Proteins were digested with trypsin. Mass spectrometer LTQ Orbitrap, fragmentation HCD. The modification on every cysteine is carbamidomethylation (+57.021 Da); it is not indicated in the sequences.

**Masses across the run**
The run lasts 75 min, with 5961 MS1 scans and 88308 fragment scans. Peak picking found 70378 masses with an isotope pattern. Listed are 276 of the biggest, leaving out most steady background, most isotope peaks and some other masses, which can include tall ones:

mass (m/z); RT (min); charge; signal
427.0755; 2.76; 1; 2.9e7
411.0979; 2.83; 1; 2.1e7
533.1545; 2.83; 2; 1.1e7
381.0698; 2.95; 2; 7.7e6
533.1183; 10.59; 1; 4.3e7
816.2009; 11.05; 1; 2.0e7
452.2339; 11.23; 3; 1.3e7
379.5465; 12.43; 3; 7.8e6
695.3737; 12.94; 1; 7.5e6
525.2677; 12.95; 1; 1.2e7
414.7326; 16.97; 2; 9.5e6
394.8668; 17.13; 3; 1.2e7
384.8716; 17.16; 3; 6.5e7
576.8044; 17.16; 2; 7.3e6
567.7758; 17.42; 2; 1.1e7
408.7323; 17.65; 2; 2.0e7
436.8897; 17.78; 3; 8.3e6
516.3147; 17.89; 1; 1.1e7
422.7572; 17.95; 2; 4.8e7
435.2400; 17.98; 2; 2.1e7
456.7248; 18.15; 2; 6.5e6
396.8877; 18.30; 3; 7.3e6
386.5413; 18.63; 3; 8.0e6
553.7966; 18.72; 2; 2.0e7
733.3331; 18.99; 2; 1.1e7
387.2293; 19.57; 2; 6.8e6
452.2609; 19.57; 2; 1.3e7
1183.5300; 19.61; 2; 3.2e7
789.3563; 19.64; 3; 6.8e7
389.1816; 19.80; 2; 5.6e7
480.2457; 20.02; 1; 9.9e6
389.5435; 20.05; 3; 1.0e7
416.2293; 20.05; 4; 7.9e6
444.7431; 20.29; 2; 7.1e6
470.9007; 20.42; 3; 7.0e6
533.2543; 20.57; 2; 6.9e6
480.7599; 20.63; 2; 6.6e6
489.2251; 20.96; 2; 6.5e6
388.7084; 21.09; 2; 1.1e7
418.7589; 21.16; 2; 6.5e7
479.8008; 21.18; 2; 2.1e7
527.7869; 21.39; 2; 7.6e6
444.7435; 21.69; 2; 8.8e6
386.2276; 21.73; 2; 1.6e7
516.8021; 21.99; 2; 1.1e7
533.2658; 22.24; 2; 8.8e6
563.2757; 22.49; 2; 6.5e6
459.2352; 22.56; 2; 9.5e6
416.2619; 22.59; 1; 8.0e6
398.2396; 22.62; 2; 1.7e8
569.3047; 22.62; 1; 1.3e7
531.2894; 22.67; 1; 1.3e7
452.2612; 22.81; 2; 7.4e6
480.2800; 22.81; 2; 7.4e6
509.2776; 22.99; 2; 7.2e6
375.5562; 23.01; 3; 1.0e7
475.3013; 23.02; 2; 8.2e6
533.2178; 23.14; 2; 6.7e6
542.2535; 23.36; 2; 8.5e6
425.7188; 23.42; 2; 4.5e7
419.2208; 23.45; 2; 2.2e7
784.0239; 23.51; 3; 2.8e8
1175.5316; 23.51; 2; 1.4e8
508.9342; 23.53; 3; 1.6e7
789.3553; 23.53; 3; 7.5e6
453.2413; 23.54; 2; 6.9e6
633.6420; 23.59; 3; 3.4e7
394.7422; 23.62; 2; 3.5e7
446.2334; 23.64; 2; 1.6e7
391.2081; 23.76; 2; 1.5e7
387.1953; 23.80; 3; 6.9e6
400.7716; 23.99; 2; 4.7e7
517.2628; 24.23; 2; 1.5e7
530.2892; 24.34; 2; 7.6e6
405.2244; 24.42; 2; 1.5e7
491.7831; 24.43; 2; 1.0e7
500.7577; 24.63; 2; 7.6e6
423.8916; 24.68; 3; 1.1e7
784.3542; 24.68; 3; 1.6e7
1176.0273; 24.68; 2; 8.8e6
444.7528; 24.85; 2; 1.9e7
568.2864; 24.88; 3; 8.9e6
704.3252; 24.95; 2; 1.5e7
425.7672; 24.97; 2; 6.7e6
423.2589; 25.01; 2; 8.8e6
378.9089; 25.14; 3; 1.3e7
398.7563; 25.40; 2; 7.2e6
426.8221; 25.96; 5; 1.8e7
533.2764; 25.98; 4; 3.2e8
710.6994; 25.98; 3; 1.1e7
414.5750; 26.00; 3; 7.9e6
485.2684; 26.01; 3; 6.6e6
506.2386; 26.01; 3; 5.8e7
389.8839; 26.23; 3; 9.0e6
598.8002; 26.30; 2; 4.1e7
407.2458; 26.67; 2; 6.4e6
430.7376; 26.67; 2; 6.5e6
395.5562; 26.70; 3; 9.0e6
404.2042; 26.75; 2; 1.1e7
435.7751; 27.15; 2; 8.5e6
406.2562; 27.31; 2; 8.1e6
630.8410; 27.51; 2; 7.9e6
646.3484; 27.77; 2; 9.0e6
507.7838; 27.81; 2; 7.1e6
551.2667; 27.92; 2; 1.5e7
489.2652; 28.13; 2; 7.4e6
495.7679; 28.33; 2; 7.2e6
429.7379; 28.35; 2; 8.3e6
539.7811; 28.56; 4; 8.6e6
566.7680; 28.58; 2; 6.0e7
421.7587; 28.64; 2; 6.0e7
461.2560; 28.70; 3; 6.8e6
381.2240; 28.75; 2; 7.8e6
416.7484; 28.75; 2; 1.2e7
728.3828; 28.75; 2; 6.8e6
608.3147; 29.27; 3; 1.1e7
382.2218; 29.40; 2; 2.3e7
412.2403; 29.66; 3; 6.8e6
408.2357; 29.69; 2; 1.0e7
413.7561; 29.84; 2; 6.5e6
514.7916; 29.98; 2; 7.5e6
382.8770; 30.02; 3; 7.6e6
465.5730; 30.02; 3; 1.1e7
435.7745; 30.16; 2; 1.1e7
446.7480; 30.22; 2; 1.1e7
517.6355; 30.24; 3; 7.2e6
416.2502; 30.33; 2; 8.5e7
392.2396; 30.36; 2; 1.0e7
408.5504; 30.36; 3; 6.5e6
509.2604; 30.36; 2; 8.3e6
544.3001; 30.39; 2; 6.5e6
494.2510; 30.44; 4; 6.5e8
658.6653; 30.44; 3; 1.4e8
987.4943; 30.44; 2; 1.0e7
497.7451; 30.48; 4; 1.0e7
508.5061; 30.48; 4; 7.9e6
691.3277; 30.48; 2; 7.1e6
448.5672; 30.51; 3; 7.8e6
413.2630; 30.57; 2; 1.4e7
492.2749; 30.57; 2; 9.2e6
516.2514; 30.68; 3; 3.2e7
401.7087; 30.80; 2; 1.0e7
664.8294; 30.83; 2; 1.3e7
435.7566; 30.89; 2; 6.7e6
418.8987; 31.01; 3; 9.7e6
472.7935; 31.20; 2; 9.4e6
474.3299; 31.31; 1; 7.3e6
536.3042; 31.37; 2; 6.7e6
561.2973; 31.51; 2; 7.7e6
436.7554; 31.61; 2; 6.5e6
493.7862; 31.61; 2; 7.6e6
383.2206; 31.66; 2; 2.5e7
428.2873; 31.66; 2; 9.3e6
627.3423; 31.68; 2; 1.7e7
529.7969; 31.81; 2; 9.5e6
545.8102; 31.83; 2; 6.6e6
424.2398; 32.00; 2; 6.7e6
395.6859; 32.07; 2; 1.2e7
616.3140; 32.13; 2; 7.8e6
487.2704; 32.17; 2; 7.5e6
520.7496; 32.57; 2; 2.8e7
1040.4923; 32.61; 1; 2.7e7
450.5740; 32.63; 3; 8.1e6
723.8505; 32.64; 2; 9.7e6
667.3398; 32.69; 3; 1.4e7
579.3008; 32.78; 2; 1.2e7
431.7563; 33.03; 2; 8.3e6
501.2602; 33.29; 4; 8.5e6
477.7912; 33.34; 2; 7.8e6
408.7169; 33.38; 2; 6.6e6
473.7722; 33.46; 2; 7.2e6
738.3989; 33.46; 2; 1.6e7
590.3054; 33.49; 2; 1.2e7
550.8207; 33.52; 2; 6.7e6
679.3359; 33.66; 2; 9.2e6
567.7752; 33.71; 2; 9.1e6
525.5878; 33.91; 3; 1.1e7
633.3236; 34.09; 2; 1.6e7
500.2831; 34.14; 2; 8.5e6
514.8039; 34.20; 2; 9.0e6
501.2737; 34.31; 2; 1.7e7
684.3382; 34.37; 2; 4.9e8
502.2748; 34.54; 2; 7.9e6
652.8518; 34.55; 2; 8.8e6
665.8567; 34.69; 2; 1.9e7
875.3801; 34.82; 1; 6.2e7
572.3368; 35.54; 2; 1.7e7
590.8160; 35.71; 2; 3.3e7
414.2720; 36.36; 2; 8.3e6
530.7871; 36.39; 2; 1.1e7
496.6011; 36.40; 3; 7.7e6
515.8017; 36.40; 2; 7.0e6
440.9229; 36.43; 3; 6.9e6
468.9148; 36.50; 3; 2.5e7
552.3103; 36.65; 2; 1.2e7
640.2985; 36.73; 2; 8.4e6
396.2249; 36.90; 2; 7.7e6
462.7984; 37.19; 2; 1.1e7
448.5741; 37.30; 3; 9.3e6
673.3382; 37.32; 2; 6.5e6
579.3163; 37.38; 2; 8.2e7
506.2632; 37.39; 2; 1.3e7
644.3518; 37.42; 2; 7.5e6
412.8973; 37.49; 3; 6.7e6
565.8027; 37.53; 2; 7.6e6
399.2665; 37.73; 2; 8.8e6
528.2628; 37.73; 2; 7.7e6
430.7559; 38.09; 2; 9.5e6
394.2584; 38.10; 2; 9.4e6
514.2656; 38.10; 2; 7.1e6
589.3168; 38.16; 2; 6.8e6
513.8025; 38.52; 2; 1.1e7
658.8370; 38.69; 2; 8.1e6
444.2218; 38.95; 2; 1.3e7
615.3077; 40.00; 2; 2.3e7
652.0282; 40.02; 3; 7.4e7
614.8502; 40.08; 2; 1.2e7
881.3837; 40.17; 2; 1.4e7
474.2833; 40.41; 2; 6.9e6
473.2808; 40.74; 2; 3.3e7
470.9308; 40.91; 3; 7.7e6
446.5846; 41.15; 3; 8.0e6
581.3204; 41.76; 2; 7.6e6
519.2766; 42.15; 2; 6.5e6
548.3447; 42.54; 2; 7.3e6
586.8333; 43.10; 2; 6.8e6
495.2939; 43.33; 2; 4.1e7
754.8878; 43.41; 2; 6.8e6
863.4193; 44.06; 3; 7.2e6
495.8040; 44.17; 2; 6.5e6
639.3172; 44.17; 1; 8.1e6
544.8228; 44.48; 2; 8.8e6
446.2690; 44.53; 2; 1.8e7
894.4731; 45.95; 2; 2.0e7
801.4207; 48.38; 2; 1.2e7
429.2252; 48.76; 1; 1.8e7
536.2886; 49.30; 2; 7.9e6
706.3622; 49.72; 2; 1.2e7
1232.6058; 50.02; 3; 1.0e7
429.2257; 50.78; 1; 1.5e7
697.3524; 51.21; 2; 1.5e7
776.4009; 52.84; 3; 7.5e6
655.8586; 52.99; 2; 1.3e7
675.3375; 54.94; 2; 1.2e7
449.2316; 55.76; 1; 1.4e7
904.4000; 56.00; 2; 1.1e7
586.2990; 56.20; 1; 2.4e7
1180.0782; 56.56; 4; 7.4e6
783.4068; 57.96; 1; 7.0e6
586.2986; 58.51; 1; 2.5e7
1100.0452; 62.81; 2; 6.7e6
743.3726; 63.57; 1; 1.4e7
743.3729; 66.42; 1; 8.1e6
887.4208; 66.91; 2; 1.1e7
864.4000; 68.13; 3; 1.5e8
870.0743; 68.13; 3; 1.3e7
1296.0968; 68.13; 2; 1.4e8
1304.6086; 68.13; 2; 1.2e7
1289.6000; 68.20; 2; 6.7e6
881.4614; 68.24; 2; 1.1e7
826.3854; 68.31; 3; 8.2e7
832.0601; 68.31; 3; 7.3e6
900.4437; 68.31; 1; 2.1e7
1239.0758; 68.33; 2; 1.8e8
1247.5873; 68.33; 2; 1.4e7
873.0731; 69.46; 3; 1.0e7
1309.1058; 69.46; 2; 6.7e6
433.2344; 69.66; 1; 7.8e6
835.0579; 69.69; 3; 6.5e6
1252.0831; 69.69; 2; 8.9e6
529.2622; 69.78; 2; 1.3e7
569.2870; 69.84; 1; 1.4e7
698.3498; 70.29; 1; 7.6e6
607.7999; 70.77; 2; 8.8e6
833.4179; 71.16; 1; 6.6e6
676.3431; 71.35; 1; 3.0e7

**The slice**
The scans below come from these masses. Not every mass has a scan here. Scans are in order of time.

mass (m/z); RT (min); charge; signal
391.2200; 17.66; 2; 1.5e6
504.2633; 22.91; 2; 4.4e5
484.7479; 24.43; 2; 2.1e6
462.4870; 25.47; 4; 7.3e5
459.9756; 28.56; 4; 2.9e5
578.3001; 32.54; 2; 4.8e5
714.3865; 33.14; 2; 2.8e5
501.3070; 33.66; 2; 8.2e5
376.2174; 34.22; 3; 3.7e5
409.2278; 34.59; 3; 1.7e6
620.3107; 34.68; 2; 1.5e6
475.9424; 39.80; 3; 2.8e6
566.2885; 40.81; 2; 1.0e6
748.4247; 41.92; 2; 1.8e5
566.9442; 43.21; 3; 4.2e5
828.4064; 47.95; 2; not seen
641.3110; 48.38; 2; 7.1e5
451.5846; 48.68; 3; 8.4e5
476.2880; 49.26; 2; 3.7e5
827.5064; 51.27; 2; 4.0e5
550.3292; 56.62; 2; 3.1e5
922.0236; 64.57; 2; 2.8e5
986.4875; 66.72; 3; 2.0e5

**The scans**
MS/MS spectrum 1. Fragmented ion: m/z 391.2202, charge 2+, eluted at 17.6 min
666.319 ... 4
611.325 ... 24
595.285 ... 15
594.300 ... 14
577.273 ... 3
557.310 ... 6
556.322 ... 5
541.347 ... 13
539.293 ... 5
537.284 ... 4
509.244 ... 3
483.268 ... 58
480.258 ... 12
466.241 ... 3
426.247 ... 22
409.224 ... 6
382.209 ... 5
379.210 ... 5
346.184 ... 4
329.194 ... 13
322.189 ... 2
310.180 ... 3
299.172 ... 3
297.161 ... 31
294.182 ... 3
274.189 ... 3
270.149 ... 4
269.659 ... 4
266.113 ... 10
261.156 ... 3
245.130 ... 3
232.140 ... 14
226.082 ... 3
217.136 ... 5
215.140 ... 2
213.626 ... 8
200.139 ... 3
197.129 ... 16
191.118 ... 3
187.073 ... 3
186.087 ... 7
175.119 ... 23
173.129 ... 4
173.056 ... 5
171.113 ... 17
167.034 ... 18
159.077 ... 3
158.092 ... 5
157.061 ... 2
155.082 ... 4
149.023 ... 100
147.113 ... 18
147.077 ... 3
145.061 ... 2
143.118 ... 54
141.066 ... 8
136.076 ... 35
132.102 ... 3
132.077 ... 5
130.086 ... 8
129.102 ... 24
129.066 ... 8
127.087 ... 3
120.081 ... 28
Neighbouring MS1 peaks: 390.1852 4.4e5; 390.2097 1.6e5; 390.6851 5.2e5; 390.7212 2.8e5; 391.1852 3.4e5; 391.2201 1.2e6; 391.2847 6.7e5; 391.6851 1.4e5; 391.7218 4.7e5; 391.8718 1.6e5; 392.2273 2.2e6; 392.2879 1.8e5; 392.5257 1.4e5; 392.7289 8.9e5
Fragment ions: y1 (175.12), y2 (232.14), y3 (329.19), y4 (426.25), y4²⁺ (213.63), y5 (483.27), y6 (611.33), b2 (171.11), b3 (299.17), y1-NH3 (158.09), y4-NH3 (409.22), y5-NH3 (466.24), y6-NH3 (594.30), a2 (143.12)
Proposed peptide: GLQGPPGR
Confidence in the match: very high, 99%
Could also be: nothing close

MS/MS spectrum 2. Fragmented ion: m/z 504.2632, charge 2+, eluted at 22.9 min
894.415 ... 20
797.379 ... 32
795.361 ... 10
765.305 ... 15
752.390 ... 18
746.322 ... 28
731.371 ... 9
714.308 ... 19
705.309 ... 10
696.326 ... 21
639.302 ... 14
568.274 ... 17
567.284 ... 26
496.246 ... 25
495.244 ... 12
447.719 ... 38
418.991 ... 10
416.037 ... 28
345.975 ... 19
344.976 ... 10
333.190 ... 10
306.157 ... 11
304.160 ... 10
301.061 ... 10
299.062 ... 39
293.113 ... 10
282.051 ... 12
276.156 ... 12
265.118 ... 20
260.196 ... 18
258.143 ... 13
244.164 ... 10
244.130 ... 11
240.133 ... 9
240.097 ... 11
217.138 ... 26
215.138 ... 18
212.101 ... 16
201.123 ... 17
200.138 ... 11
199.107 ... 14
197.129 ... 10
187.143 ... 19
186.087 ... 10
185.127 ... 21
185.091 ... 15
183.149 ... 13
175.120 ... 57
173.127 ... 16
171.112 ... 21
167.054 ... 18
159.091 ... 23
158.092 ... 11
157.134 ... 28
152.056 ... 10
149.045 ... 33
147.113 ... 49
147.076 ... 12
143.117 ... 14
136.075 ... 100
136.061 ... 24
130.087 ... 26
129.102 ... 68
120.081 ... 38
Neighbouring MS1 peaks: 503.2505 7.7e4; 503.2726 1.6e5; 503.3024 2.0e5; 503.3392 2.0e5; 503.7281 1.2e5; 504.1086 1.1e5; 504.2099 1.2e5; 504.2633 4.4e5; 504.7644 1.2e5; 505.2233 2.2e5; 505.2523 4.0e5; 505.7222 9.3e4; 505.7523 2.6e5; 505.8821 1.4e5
Fragment ions: y1 (175.12), y4 (496.25), y5 (567.28), y6 (696.33), y7 (797.38), y8 (894.42), y8²⁺ (447.72), y1-NH3 (158.09), a2 (183.15), precursor-H2O²⁺ (495.24), imm(Y) (136.08)
Proposed peptide: IPTEAGTYR
Confidence in the match: very high, 99%
Could also be: nothing close

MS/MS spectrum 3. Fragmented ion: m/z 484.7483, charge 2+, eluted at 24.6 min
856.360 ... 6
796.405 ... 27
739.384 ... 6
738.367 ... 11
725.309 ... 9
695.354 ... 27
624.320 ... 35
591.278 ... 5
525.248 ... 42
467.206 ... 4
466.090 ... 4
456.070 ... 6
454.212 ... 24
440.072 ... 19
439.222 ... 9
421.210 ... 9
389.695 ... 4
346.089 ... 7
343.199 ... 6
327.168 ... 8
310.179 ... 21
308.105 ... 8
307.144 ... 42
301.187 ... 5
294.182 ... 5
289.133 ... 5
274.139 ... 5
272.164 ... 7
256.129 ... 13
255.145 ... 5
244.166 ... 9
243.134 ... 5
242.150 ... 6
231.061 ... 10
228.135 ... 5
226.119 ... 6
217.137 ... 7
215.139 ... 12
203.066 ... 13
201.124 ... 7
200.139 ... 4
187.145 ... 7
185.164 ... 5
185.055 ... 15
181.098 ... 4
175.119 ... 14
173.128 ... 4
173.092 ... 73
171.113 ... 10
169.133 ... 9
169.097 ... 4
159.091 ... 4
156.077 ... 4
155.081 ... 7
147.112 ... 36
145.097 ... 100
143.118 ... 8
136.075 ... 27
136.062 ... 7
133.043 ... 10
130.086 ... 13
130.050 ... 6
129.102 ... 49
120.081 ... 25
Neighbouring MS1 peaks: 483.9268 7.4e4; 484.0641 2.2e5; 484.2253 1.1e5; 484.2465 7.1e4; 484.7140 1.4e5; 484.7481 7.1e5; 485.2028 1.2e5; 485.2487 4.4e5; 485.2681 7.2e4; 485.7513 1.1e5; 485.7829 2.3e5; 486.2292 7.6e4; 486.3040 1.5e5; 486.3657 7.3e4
Fragment ions: y1 (147.11), y2 (307.14), y3 (454.21), y4 (525.25), y5 (624.32), y6 (695.35), y7 (796.41), b2 (173.09), b3 (274.14), y1-H2O (129.10), y1-NH3 (130.09), y2-H2O (289.13), y7-H2O²⁺ (389.70), b2-H2O (155.08), b3-H2O (256.13), b4-H2O (327.17), a2 (145.10), int(AV-CO) (143.12), int(AV) (171.11), int(AVA) (242.15), int(FC) (308.11), int(ATAV) (343.20), imm(F) (120.08), imm(C(cam)) (133.04)
Proposed peptide: TATAVAFCK
Confidence in the match: very high, 99%
Could also be: nothing close

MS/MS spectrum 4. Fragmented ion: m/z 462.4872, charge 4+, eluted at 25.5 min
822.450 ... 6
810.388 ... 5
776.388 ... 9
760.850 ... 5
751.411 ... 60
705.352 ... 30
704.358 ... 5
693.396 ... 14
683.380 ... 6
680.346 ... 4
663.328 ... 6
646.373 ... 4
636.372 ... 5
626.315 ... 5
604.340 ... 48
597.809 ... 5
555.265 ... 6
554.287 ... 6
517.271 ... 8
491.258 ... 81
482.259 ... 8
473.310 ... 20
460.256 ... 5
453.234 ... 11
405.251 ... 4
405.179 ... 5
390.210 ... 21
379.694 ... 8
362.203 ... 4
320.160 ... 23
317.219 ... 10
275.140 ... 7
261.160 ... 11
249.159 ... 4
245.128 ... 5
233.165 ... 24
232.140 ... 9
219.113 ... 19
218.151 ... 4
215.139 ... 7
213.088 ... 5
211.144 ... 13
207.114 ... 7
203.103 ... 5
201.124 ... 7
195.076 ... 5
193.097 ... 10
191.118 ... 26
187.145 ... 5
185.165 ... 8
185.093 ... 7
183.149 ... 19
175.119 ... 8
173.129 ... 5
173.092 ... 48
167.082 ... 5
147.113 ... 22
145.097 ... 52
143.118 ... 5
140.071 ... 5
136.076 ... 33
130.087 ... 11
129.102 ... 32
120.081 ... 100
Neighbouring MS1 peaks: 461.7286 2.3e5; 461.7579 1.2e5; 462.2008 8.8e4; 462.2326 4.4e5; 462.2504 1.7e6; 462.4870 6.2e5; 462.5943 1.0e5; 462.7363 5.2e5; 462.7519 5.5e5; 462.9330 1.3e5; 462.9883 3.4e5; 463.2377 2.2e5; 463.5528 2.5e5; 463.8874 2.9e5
Fragment ions: y1 (147.11), y2 (218.15), y6 (683.38), y8²⁺ (460.26), y10²⁺ (554.29), y11²⁺ (597.81), y12²⁺ (626.32), b2 (211.14), b5 (482.26), y1-H2O (129.10), y1-NH3 (130.09), y2-NH3 (201.12), y9-NH3²⁺ (517.27), y15-NH3²⁺ (760.85), y16-NH3²⁺ (810.39), a2 (183.15)
Proposed peptide: PLVGDNGSGMHVHQSLAK
Confidence in the match: high, 90%
Could also be: nothing close

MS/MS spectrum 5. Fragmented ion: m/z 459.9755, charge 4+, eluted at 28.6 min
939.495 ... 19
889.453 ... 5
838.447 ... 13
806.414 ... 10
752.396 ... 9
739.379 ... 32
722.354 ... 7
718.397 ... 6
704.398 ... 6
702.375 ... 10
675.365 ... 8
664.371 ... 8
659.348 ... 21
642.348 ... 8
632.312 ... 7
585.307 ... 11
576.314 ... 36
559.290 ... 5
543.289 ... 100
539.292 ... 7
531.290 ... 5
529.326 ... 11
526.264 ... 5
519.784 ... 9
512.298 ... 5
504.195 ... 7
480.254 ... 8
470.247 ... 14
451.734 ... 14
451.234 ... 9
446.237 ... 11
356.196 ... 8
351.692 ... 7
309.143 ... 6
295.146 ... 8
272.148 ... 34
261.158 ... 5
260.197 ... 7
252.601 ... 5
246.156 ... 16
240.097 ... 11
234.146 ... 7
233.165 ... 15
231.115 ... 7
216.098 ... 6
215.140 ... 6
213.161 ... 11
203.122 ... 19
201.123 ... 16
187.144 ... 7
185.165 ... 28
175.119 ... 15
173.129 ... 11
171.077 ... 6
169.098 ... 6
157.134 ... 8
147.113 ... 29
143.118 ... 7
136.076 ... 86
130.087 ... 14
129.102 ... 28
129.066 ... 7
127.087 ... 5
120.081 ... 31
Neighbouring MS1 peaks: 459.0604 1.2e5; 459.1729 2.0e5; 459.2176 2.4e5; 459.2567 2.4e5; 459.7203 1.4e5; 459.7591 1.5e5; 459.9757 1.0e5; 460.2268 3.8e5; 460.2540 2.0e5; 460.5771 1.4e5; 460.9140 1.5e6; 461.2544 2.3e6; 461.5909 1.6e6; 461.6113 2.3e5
Fragment ions: y1 (175.12), y4 (512.30), y5 (675.37), y7 (889.45), b5 (504.20), b5²⁺ (252.60), b6²⁺ (309.14), imm(Y) (136.08)
Proposed peptide: GHGHDLAPYDVYHTVR
Confidence in the match: high, 90%
Could also be: nothing close

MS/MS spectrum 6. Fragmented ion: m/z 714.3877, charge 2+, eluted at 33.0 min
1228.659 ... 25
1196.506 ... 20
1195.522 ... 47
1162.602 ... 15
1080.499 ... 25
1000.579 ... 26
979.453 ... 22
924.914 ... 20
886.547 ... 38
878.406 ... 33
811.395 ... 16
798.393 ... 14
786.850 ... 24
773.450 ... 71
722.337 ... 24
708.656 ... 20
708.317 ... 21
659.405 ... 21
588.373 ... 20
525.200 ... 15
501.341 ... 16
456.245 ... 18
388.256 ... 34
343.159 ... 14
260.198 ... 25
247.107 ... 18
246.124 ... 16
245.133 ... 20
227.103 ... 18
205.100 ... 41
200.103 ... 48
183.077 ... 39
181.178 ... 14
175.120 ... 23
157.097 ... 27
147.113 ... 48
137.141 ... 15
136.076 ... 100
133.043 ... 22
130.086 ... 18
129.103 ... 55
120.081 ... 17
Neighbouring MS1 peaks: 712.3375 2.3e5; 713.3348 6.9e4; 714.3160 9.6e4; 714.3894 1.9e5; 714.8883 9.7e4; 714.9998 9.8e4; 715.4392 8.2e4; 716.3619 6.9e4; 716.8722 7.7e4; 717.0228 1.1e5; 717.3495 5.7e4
Fragment ions: y1 (147.11), y2 (260.20), y4 (388.26), y5 (501.34), y6 (588.37), y7 (659.41), y8 (773.45), y10 (1000.58), y12 (1228.66), b2 (200.10), y1-H2O (129.10), y1-NH3 (130.09), b2-NH3 (183.08), b11-NH3 (1080.50)
Proposed peptide: AQNNNINASIGALK
Confidence in the match: very high, 99%
Could also be: nothing close

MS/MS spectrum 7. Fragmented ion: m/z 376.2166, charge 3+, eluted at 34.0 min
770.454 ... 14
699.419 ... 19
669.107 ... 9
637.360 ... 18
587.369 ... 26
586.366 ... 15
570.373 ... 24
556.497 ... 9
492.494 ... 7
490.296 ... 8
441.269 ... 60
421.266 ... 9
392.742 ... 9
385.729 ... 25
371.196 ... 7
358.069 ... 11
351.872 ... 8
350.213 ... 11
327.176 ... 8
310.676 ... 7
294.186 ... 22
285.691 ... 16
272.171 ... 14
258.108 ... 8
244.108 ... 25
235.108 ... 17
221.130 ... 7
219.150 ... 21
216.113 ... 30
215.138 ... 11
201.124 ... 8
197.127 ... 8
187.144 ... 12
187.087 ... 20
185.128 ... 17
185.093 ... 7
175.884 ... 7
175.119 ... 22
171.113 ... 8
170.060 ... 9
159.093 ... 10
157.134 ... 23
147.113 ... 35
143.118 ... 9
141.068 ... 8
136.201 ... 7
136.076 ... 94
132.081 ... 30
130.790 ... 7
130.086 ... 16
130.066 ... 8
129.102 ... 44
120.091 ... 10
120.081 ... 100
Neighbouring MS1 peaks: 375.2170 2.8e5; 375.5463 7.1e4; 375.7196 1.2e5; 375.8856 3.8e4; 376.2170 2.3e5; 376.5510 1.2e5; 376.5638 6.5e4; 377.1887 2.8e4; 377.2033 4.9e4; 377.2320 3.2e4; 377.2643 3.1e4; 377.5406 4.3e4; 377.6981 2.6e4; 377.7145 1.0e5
Fragment ions: y1 (175.12), y2 (272.17), y5 (570.37), y5²⁺ (285.69), y6 (699.42), y6²⁺ (350.21), y7 (770.45), y7²⁺ (385.73), b2 (244.11), a2 (216.11), int(AEG) (258.11), int(IAEG) (371.20), imm(W) (159.09)
Proposed peptide: GWIAEGLKPR
Confidence in the match: very high, 99%
Could also be: nothing close

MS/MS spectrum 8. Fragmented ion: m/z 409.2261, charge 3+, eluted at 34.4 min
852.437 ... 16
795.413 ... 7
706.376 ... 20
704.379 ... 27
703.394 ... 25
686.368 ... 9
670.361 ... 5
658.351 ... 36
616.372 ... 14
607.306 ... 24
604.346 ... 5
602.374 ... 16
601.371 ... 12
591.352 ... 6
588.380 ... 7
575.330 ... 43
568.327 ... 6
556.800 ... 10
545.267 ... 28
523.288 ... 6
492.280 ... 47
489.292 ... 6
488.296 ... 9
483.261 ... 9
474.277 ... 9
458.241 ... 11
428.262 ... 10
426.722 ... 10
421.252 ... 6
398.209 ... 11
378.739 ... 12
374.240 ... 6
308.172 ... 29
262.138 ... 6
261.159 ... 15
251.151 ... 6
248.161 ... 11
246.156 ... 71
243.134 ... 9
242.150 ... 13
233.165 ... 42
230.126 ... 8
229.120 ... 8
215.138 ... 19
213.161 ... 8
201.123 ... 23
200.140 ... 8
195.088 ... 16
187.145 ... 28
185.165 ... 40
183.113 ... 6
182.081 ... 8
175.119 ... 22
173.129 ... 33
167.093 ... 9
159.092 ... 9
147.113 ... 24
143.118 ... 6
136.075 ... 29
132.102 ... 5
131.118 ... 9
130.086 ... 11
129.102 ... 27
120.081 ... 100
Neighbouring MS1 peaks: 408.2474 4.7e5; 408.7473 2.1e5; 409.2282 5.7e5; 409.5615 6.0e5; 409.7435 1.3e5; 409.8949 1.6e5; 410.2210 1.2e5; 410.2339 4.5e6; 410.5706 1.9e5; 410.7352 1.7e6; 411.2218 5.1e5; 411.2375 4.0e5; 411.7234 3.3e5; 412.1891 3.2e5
Fragment ions: y1 (175.12), y2 (246.16), y4 (458.24), y5 (545.27), y6 (658.35), y7 (795.41), y7²⁺ (398.21), y8 (852.44), y8²⁺ (426.72), y9²⁺ (483.26), y10²⁺ (556.80), b2 (261.16), b3 (374.24), b5 (568.33), a2 (233.17), int(IGH) (308.17), imm(F) (120.08)
Proposed peptide: LFIGHLSPDAR
Confidence in the match: very high, 99%
Could also be: nothing close

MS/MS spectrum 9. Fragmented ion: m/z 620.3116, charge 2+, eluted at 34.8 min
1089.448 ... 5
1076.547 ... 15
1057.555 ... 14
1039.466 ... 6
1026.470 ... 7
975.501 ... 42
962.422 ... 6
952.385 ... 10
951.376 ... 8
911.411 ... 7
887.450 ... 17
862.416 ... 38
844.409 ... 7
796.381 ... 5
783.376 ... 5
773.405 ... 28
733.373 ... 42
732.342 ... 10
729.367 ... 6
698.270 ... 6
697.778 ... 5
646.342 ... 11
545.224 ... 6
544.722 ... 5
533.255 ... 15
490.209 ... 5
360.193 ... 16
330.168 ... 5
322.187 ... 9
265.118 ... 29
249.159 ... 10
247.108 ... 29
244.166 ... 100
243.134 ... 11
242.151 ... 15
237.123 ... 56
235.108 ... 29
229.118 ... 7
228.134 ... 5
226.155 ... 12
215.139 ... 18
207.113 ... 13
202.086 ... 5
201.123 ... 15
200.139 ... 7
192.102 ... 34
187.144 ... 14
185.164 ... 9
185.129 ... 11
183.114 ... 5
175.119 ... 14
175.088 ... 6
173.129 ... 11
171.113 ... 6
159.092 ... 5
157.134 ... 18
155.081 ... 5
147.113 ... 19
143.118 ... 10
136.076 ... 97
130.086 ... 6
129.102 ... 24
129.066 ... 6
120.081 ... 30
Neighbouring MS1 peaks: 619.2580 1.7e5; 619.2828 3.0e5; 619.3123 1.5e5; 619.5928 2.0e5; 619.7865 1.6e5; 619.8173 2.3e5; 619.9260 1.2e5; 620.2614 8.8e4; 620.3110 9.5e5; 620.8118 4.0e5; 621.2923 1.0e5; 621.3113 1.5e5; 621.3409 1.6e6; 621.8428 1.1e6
Fragment ions: y1 (147.11), y2 (244.17), y5 (533.26), y6 (646.34), y7 (733.37), y8 (862.42), y9 (975.50), y10 (1076.55), b2 (265.12), y1-H2O (129.10), y1-NH3 (130.09), y2-H2O (226.16), y8-H2O (844.41), b2-H2O (247.11), b3-H2O (360.19), a2 (237.12), int(SL-CO) (173.13), int(SL-H2O) (183.11), int(TL-CO) (187.14), int(SL) (201.12), int(TL) (215.14), int(LE) (243.13), int(LES) (330.17), imm(Y) (136.08)
Proposed peptide: YTLESLSSDPK
Confidence in the match: very high, 99%
Could also be: nothing close

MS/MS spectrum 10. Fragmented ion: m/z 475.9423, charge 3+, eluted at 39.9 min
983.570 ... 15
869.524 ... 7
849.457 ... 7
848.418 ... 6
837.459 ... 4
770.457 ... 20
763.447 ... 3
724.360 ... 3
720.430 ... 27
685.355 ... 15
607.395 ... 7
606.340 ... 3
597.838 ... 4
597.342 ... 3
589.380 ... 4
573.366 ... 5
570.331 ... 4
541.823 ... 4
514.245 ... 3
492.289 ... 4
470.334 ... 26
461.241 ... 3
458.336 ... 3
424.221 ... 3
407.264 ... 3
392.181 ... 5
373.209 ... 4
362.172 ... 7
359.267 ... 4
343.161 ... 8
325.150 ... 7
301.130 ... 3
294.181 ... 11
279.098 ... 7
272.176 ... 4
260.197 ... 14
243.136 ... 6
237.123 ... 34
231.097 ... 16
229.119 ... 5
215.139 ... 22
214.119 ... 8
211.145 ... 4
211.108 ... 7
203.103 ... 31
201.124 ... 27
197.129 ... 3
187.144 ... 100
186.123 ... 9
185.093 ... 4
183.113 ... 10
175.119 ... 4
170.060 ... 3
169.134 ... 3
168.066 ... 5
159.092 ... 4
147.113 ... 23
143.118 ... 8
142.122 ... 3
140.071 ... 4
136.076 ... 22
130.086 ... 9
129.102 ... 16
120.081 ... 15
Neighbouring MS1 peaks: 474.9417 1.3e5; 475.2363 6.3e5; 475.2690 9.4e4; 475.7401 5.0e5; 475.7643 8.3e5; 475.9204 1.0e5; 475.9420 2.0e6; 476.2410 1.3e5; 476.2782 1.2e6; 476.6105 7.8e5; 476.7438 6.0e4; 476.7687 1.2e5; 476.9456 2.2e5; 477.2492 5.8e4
Fragment ions: y1 (147.11), y2 (260.20), y3²⁺ (187.14), y4 (470.33), y5 (607.40), y6 (770.46), b2 (215.14), y1-H2O (129.10), y1-NH3 (130.09), b2-H2O (197.13), int(EVN-H2O) (325.15), int(EVN) (343.16), imm(Y) (136.08)
Proposed peptide: TLEVNPYHPLIK picked at isotope +2
Confidence in the match: very high, 98%
Could also be: nothing close

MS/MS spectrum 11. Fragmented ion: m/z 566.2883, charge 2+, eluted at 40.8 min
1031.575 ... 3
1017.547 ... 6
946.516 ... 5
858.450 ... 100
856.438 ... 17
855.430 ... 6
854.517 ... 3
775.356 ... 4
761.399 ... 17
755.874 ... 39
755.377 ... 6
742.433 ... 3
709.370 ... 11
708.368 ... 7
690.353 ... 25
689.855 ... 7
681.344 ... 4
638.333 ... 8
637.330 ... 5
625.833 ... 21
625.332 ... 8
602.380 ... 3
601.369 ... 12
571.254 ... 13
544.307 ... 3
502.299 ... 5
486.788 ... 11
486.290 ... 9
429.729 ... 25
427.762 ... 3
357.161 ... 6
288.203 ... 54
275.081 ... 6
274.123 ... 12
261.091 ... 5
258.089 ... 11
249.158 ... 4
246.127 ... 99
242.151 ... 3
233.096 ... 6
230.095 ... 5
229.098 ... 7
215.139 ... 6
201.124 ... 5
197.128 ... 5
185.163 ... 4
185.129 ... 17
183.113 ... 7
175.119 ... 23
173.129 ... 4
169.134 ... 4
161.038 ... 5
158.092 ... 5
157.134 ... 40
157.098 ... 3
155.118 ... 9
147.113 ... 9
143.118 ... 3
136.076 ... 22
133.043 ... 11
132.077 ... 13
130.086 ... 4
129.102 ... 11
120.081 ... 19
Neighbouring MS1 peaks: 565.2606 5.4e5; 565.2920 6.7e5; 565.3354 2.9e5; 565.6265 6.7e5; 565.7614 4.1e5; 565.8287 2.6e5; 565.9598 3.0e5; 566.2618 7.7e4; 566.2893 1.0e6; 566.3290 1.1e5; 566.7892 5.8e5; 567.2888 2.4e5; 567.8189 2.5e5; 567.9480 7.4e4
Fragment ions: y1 (175.12), y2 (288.20), y4 (502.30), y5 (601.37), y6 (761.40), y7 (858.45), y7²⁺ (429.73), b2 (274.12), y1-NH3 (158.09), a1 (133.04), a2 (246.13), int(PC-CO) (230.10), int(PC) (258.09), int(PCV) (357.16), int(PCVVD) (571.25)
Proposed peptide: CLPCVVDIR
Confidence in the match: very high, 99%
Could also be: nothing close

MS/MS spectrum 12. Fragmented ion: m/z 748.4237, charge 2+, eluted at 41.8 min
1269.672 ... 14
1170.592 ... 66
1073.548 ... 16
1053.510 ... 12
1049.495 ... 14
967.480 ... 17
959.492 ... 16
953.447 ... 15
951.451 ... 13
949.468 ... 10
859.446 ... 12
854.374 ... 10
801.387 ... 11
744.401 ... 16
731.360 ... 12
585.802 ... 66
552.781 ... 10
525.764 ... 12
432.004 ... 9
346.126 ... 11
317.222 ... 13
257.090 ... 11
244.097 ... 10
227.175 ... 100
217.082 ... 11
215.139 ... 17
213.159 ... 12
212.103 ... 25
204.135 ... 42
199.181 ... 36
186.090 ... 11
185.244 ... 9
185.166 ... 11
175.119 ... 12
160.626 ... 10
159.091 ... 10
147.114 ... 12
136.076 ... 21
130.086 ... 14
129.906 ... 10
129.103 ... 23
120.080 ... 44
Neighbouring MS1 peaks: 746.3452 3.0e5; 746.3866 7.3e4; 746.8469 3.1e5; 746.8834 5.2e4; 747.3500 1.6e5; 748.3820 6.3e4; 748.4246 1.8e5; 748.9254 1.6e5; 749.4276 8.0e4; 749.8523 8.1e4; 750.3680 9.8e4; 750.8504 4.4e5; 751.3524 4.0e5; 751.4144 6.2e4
Fragment ions: y1 (147.11), y2 (204.14), y3 (317.22), y7 (744.40), y9 (959.49), y10 (1073.55), y11 (1170.59), y11²⁺ (585.80), y12 (1269.67), b2 (227.18), y1-H2O (129.10), y1-NH3 (130.09), b10-NH3 (1049.50), a2 (199.18), int(LV-CO) (185.17), int(PN) (212.10), int(LV) (213.16)
Proposed peptide: LLVPNSQCGPLIGK
Confidence in the match: very high, 99%
Could also be: nothing close

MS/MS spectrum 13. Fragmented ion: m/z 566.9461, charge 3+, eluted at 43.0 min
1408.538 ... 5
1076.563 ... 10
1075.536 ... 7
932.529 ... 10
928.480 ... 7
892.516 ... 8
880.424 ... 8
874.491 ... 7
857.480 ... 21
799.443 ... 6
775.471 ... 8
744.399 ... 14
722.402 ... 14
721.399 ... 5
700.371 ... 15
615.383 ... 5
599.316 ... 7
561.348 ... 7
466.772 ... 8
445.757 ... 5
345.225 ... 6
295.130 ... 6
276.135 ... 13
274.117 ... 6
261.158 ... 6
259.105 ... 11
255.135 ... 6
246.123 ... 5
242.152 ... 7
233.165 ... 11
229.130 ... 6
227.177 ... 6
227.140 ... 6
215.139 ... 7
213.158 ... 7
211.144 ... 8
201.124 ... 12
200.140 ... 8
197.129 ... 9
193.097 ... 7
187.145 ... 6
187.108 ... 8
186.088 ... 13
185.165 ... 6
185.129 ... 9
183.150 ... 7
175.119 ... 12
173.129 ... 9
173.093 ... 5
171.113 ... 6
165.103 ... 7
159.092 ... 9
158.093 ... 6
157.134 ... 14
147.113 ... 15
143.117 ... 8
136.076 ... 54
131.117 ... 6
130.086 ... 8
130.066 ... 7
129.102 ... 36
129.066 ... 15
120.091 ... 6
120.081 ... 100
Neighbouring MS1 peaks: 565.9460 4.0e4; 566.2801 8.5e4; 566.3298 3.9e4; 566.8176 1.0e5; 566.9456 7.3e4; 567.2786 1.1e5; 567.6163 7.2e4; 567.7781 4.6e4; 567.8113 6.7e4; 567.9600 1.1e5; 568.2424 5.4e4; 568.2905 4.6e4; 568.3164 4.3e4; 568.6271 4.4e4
Fragment ions: no assignments
Proposed peptide: no confident match

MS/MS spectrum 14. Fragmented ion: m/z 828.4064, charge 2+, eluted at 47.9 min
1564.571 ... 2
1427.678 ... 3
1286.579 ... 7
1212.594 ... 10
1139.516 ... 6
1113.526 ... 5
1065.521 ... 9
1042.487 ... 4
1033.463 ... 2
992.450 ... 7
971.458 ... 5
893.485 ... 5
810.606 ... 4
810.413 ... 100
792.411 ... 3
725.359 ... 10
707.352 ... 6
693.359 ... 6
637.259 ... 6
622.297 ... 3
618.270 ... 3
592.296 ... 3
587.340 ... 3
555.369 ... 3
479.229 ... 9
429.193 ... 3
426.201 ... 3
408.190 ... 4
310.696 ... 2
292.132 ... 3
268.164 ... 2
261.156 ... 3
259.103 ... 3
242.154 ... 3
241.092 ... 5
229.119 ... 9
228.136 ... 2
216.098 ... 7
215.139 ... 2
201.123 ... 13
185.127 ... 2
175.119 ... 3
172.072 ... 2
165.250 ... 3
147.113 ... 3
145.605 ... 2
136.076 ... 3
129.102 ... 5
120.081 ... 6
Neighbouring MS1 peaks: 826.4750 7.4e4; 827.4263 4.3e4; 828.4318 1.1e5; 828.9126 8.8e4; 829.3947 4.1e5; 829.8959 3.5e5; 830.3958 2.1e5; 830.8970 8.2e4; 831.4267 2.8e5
Fragment ions: y1 (147.11), y3 (408.19), y4 (479.23), y6 (693.36), y8 (893.49), y10 (1065.52), y11 (1212.59), y13 (1427.68), b2 (229.12), y1-H2O (129.10), b4-H2O (426.20), a2 (201.12), imm(F) (120.08)
Proposed peptide: DLSQFGDTVTIACTK
Confidence in the match: very high, 99%
Could also be: nothing close

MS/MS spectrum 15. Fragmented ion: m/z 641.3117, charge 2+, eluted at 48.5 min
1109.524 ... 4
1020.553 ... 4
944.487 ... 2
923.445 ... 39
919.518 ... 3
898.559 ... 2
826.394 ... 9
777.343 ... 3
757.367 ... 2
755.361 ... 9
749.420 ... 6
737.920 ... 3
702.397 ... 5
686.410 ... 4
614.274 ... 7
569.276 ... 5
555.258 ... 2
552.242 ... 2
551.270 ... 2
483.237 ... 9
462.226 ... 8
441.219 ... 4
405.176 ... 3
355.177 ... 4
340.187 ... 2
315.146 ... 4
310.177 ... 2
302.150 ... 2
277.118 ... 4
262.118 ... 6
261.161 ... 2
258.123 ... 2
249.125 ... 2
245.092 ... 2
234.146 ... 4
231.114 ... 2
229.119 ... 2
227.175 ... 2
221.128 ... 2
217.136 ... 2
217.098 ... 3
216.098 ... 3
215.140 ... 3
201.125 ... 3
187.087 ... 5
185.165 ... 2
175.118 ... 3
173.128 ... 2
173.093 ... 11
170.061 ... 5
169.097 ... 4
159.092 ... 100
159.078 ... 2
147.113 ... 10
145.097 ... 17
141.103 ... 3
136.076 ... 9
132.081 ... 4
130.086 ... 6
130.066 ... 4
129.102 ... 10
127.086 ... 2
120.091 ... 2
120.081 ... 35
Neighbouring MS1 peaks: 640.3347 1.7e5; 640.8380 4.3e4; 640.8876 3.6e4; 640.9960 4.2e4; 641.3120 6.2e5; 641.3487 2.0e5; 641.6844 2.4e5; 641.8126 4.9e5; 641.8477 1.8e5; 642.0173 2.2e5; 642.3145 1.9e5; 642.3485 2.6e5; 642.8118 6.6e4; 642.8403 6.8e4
Fragment ions: y1 (147.11), y2 (310.18), y3 (441.22), y4 (569.28), y5 (755.36), y6 (826.39), y7 (923.45), y7²⁺ (462.23), y8 (1109.52), b2 (173.09), y1-H2O (129.10), y1-NH3 (130.09), a2 (145.10), int(PA-CO) (141.10), int(PA) (169.10), int(AW) (258.12), int(WQ) (315.15), int(AWP) (355.18), int(PAWQ) (483.24), int(PAWQM) (614.27), int(PAWQMY) (777.34), imm(Y) (136.08), imm(W) (159.09)
Proposed peptide: TAWPAWQMYK
Confidence in the match: very high, 99%
Could also be: nothing close

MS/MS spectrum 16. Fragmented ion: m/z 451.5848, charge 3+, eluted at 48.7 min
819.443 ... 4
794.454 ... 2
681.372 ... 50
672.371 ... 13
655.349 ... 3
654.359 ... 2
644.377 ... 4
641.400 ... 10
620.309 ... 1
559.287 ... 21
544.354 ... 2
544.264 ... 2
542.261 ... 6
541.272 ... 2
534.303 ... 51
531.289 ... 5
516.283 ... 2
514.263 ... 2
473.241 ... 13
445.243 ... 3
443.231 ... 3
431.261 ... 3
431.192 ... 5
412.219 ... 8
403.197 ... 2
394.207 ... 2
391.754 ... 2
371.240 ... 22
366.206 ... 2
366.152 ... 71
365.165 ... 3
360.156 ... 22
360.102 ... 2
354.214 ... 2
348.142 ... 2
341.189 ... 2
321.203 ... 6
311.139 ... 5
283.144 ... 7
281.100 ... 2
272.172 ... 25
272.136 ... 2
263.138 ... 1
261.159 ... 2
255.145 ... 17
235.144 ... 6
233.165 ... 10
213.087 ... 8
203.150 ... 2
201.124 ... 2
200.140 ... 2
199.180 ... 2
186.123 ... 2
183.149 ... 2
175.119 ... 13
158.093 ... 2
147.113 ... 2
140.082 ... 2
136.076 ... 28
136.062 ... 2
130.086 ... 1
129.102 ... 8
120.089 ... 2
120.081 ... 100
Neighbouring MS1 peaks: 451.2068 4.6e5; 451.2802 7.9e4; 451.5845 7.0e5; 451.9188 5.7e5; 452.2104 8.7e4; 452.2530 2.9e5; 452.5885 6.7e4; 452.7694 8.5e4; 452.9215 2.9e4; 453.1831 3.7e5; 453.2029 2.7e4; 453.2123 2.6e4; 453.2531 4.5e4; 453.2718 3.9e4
Fragment ions: y1 (175.12), y2 (272.17), y3 (371.24), y3²⁺ (186.12), y4 (534.30), y5 (681.37), y5²⁺ (341.19), y6 (794.45), b2 (200.14), b4 (412.22), b5 (559.29), b6 (672.37), b7 (819.44), y1-NH3 (158.09), y2-NH3 (255.15), y3-NH3 (354.21), b4-H2O (394.21), b5-H2O (541.27), b5-NH3 (542.26), b6-H2O (654.36), b6-NH3 (655.35), a5 (531.29), a6 (644.38), int(PD) (213.09), int(FL-CO) (233.17), int(YV-CO) (235.14), int(FL) (261.16), int(YV) (263.14), int(FY-CO) (283.14), int(FY) (311.14), int(PDF) (360.16), int(APDF) (431.19), int(PDFL) (473.24), int(PDFLF) (620.31), imm(F) (120.08), imm(Y) (136.08)
Proposed peptide: KAPDFLFYVPR
Confidence in the match: very high, 99%
Could also be: nothing close

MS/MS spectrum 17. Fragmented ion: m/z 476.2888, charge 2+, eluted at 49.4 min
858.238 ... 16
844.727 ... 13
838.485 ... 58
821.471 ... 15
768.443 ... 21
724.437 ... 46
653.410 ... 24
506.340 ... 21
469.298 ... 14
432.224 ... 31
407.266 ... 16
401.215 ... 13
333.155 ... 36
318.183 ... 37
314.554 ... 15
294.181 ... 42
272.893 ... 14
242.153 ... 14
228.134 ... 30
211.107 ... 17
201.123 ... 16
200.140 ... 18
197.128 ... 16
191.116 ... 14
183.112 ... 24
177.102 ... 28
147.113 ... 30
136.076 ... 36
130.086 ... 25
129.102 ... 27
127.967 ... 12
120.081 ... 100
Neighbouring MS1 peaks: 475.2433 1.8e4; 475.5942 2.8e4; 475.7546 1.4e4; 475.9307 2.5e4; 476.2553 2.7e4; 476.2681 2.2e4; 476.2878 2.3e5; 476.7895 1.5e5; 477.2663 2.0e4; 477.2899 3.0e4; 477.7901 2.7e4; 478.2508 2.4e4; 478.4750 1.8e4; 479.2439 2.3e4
Fragment ions: y1 (147.11), y2 (294.18), y3 (407.27), y4 (506.34), y5 (653.41), y6 (724.44), y7 (838.49), b2 (228.13), y1-H2O (129.10), y1-NH3 (130.09), b2-NH3 (211.11), a2 (200.14), int(AFV) (318.18), int(NAF) (333.16), int(NAFV) (432.22), imm(F) (120.08)
Proposed peptide: INAFVIFK
Confidence in the match: very high, 99%
Could also be: nothing close

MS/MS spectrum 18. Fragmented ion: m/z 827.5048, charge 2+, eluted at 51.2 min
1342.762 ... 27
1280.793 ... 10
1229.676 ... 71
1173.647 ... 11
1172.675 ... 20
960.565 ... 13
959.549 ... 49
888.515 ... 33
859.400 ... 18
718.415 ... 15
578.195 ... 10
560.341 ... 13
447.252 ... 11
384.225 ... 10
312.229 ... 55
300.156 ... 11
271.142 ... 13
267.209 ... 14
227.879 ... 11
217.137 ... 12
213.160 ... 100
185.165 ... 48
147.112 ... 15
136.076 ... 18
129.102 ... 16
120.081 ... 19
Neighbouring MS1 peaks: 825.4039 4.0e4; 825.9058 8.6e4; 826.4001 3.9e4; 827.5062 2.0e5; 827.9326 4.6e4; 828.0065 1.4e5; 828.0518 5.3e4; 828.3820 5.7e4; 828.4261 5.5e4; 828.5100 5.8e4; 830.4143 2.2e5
Fragment ions: y1 (147.11), y4 (447.25), y5 (560.34), y7 (718.42), y9 (888.52), y10 (959.55), y13 (1172.68), y14 (1229.68), y15 (1342.76), b2 (213.16), b3 (312.23), y1-H2O (129.10), a2 (185.17), int(GGGV) (271.14)
Proposed peptide: VLVIGGGVAGLSAIQTAK
Confidence in the match: very high, 99%
Could also be: nothing close

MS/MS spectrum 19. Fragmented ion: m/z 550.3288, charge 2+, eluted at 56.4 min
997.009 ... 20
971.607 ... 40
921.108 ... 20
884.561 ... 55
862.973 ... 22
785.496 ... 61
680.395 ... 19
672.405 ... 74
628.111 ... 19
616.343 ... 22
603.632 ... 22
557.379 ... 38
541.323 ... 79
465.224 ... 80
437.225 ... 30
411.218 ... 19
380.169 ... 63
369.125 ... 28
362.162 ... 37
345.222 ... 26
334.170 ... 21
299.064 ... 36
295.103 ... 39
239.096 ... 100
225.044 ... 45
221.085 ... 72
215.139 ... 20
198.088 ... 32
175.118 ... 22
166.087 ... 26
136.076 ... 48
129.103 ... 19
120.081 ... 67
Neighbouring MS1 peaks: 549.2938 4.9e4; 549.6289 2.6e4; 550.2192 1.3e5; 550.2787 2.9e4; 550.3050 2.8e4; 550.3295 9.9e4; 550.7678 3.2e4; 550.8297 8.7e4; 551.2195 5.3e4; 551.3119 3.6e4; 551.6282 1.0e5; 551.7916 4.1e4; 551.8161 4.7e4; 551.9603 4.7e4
Fragment ions: y1 (175.12), y3 (345.22), y5 (557.38), y6 (672.41), y7 (785.50), y8 (884.56), y9 (971.61), b2-H2O (198.09), b4-NH3 (411.22), precursor-H2O²⁺ (541.32)
Proposed peptide: QSVLDVLGLR
Confidence in the match: very high, 99%
Could also be: nothing close

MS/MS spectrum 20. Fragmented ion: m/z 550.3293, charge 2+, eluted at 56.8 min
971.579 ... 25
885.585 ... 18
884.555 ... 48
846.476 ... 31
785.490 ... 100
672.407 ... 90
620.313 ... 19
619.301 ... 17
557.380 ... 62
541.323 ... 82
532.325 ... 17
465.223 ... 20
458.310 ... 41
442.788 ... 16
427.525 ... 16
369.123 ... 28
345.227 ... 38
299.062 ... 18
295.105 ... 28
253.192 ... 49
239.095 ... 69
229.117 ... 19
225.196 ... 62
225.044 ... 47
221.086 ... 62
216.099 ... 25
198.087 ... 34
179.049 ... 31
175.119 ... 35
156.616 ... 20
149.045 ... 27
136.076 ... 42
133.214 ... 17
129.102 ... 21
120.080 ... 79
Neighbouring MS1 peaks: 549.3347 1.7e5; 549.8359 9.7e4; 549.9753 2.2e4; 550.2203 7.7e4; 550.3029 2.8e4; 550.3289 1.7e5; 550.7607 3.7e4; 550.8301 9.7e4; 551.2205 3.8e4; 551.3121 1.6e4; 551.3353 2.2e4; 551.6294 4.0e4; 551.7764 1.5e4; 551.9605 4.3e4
The same precursor as scan 19 and at about the same time. Recurring here: that scan's y1, y3, y5, y6, y7 and y8.
Fragment ions: y1 (175.12), y3 (345.23), y4 (458.31), y5 (557.38), y6 (672.41), y7 (785.49), y8 (884.56), y8²⁺ (442.79), b2 (216.10), b2-H2O (198.09), precursor-H2O²⁺ (541.32), int(LD) (229.12)
Proposed peptide: QSVLDVLGLR
Confidence in the match: very high, 99%
Could also be: nothing close

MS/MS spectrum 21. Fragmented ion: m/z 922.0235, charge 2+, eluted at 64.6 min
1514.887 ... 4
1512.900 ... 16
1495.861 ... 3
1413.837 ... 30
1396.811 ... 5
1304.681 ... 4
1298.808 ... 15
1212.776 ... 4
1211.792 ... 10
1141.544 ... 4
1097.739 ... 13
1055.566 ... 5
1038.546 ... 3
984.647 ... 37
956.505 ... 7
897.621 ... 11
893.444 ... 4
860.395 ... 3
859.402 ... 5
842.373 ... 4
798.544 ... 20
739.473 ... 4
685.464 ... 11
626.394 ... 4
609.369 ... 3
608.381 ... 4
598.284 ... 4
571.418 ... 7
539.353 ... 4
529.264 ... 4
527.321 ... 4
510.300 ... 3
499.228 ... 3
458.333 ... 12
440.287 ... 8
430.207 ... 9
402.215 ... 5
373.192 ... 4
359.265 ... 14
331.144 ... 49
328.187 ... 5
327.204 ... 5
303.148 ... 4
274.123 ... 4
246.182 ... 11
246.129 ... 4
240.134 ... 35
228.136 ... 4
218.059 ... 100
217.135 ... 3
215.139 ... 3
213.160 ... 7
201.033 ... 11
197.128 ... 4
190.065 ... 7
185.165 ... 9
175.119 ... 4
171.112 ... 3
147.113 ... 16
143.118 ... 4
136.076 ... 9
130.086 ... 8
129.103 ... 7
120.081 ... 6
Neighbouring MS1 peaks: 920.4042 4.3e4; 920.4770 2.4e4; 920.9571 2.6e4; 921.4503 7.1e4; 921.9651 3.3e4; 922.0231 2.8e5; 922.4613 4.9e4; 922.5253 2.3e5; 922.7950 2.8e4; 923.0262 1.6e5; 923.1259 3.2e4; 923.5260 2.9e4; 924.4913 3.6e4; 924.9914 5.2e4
Fragment ions: y1 (147.11), y2 (246.18), y3 (359.27), y4 (458.33), y5 (571.42), y6 (685.46), y7 (798.54), y8 (897.62), y9 (984.65), y10 (1097.74), y12 (1298.81), y13 (1413.84), y14 (1512.90), b2 (218.06), b3 (331.14), b4 (430.21), b8 (859.40), y1-H2O (129.10), y1-NH3 (130.09), y13-NH3 (1396.81), y14-NH3 (1495.86), b8-NH3 (842.37), b11-NH3 (1141.54), a2 (190.07), a3 (303.15), a4 (402.22), int(IV-CO) (185.17), int(IV) (213.16), int(NL) (228.14), int(CI-CO) (246.13), int(CI) (274.12), int(VLN) (327.20), int(IVD) (328.19), int(CIV) (373.19), int(VLNL) (440.29)
Proposed peptide: GCIVDSNLSVLNLVIVK
Confidence in the match: very high, 99%
Could also be: nothing close

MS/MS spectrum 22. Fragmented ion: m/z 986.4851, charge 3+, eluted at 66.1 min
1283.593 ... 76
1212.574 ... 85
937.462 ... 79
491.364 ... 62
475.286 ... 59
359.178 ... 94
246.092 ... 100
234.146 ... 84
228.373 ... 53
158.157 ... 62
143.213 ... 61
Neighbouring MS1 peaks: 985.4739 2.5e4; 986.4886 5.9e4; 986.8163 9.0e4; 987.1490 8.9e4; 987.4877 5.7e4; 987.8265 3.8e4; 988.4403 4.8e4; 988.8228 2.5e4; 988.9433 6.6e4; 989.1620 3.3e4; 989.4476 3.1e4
Fragment ions: y2 (234.15), y5 (475.29), y9 (937.46), y12 (1212.57), y13 (1283.59), b2 (246.09), b3 (359.18)
Proposed peptide: NMITGTSQADCAVLIVASSTGEFEAGISK
Confidence in the match: high, 90%
Could also be: nothing close

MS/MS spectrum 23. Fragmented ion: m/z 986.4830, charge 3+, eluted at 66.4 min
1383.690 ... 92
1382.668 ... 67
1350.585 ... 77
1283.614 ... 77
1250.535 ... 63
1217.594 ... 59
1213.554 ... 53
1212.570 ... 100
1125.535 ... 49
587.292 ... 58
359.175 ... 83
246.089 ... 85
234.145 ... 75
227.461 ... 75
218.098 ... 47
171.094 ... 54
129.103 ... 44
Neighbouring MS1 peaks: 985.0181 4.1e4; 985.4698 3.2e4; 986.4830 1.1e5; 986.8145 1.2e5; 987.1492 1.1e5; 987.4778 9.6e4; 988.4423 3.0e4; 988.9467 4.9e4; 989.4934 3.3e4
The same precursor as scan 22 and at about the same time. The peaks in common include that scan's b2, b3, y2, y12 and y13.
Fragment ions: y2 (234.15), y11 (1125.54), y12 (1212.57), y13 (1283.61), y14 (1382.67), b2 (246.09), b3 (359.18), b12 (1250.54), y1-H2O (129.10), y6-NH3 (587.29), a2 (218.10)
Proposed peptide: NMITGTSQADCAVLIVASSTGEFEAGISK
Confidence in the match: high, 90%
Could also be: nothing close

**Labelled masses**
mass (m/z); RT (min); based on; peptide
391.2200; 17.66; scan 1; GLQGPPGR
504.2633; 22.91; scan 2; IPTEAGTYR
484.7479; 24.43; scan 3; TATAVAFCK
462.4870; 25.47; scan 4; PLVGDNGSGMHVHQSLAK
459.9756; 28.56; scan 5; GHGHDLAPYDVYHTVR
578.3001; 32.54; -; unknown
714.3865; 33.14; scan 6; AQNNNINASIGALK
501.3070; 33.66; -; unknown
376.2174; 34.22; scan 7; GWIAEGLKPR
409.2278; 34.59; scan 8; LFIGHLSPDAR
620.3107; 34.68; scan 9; YTLESLSSDPK
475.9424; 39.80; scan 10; TLEVNPYHPLIK picked at isotope +2
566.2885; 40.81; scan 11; CLPCVVDIR
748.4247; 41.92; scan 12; LLVPNSQCGPLIGK
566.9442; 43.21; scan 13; unknown
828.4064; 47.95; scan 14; DLSQFGDTVTIACTK
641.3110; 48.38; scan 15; TAWPAWQMYK
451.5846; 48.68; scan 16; KAPDFLFYVPR
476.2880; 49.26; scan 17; INAFVIFK
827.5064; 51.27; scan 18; VLVIGGGVAGLSAIQTAK
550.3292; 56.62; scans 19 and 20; QSVLDVLGLR
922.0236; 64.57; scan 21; GCIVDSNLSVLNLVIVK
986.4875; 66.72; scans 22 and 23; NMITGTSQADCAVLIVASSTGEFEAGISK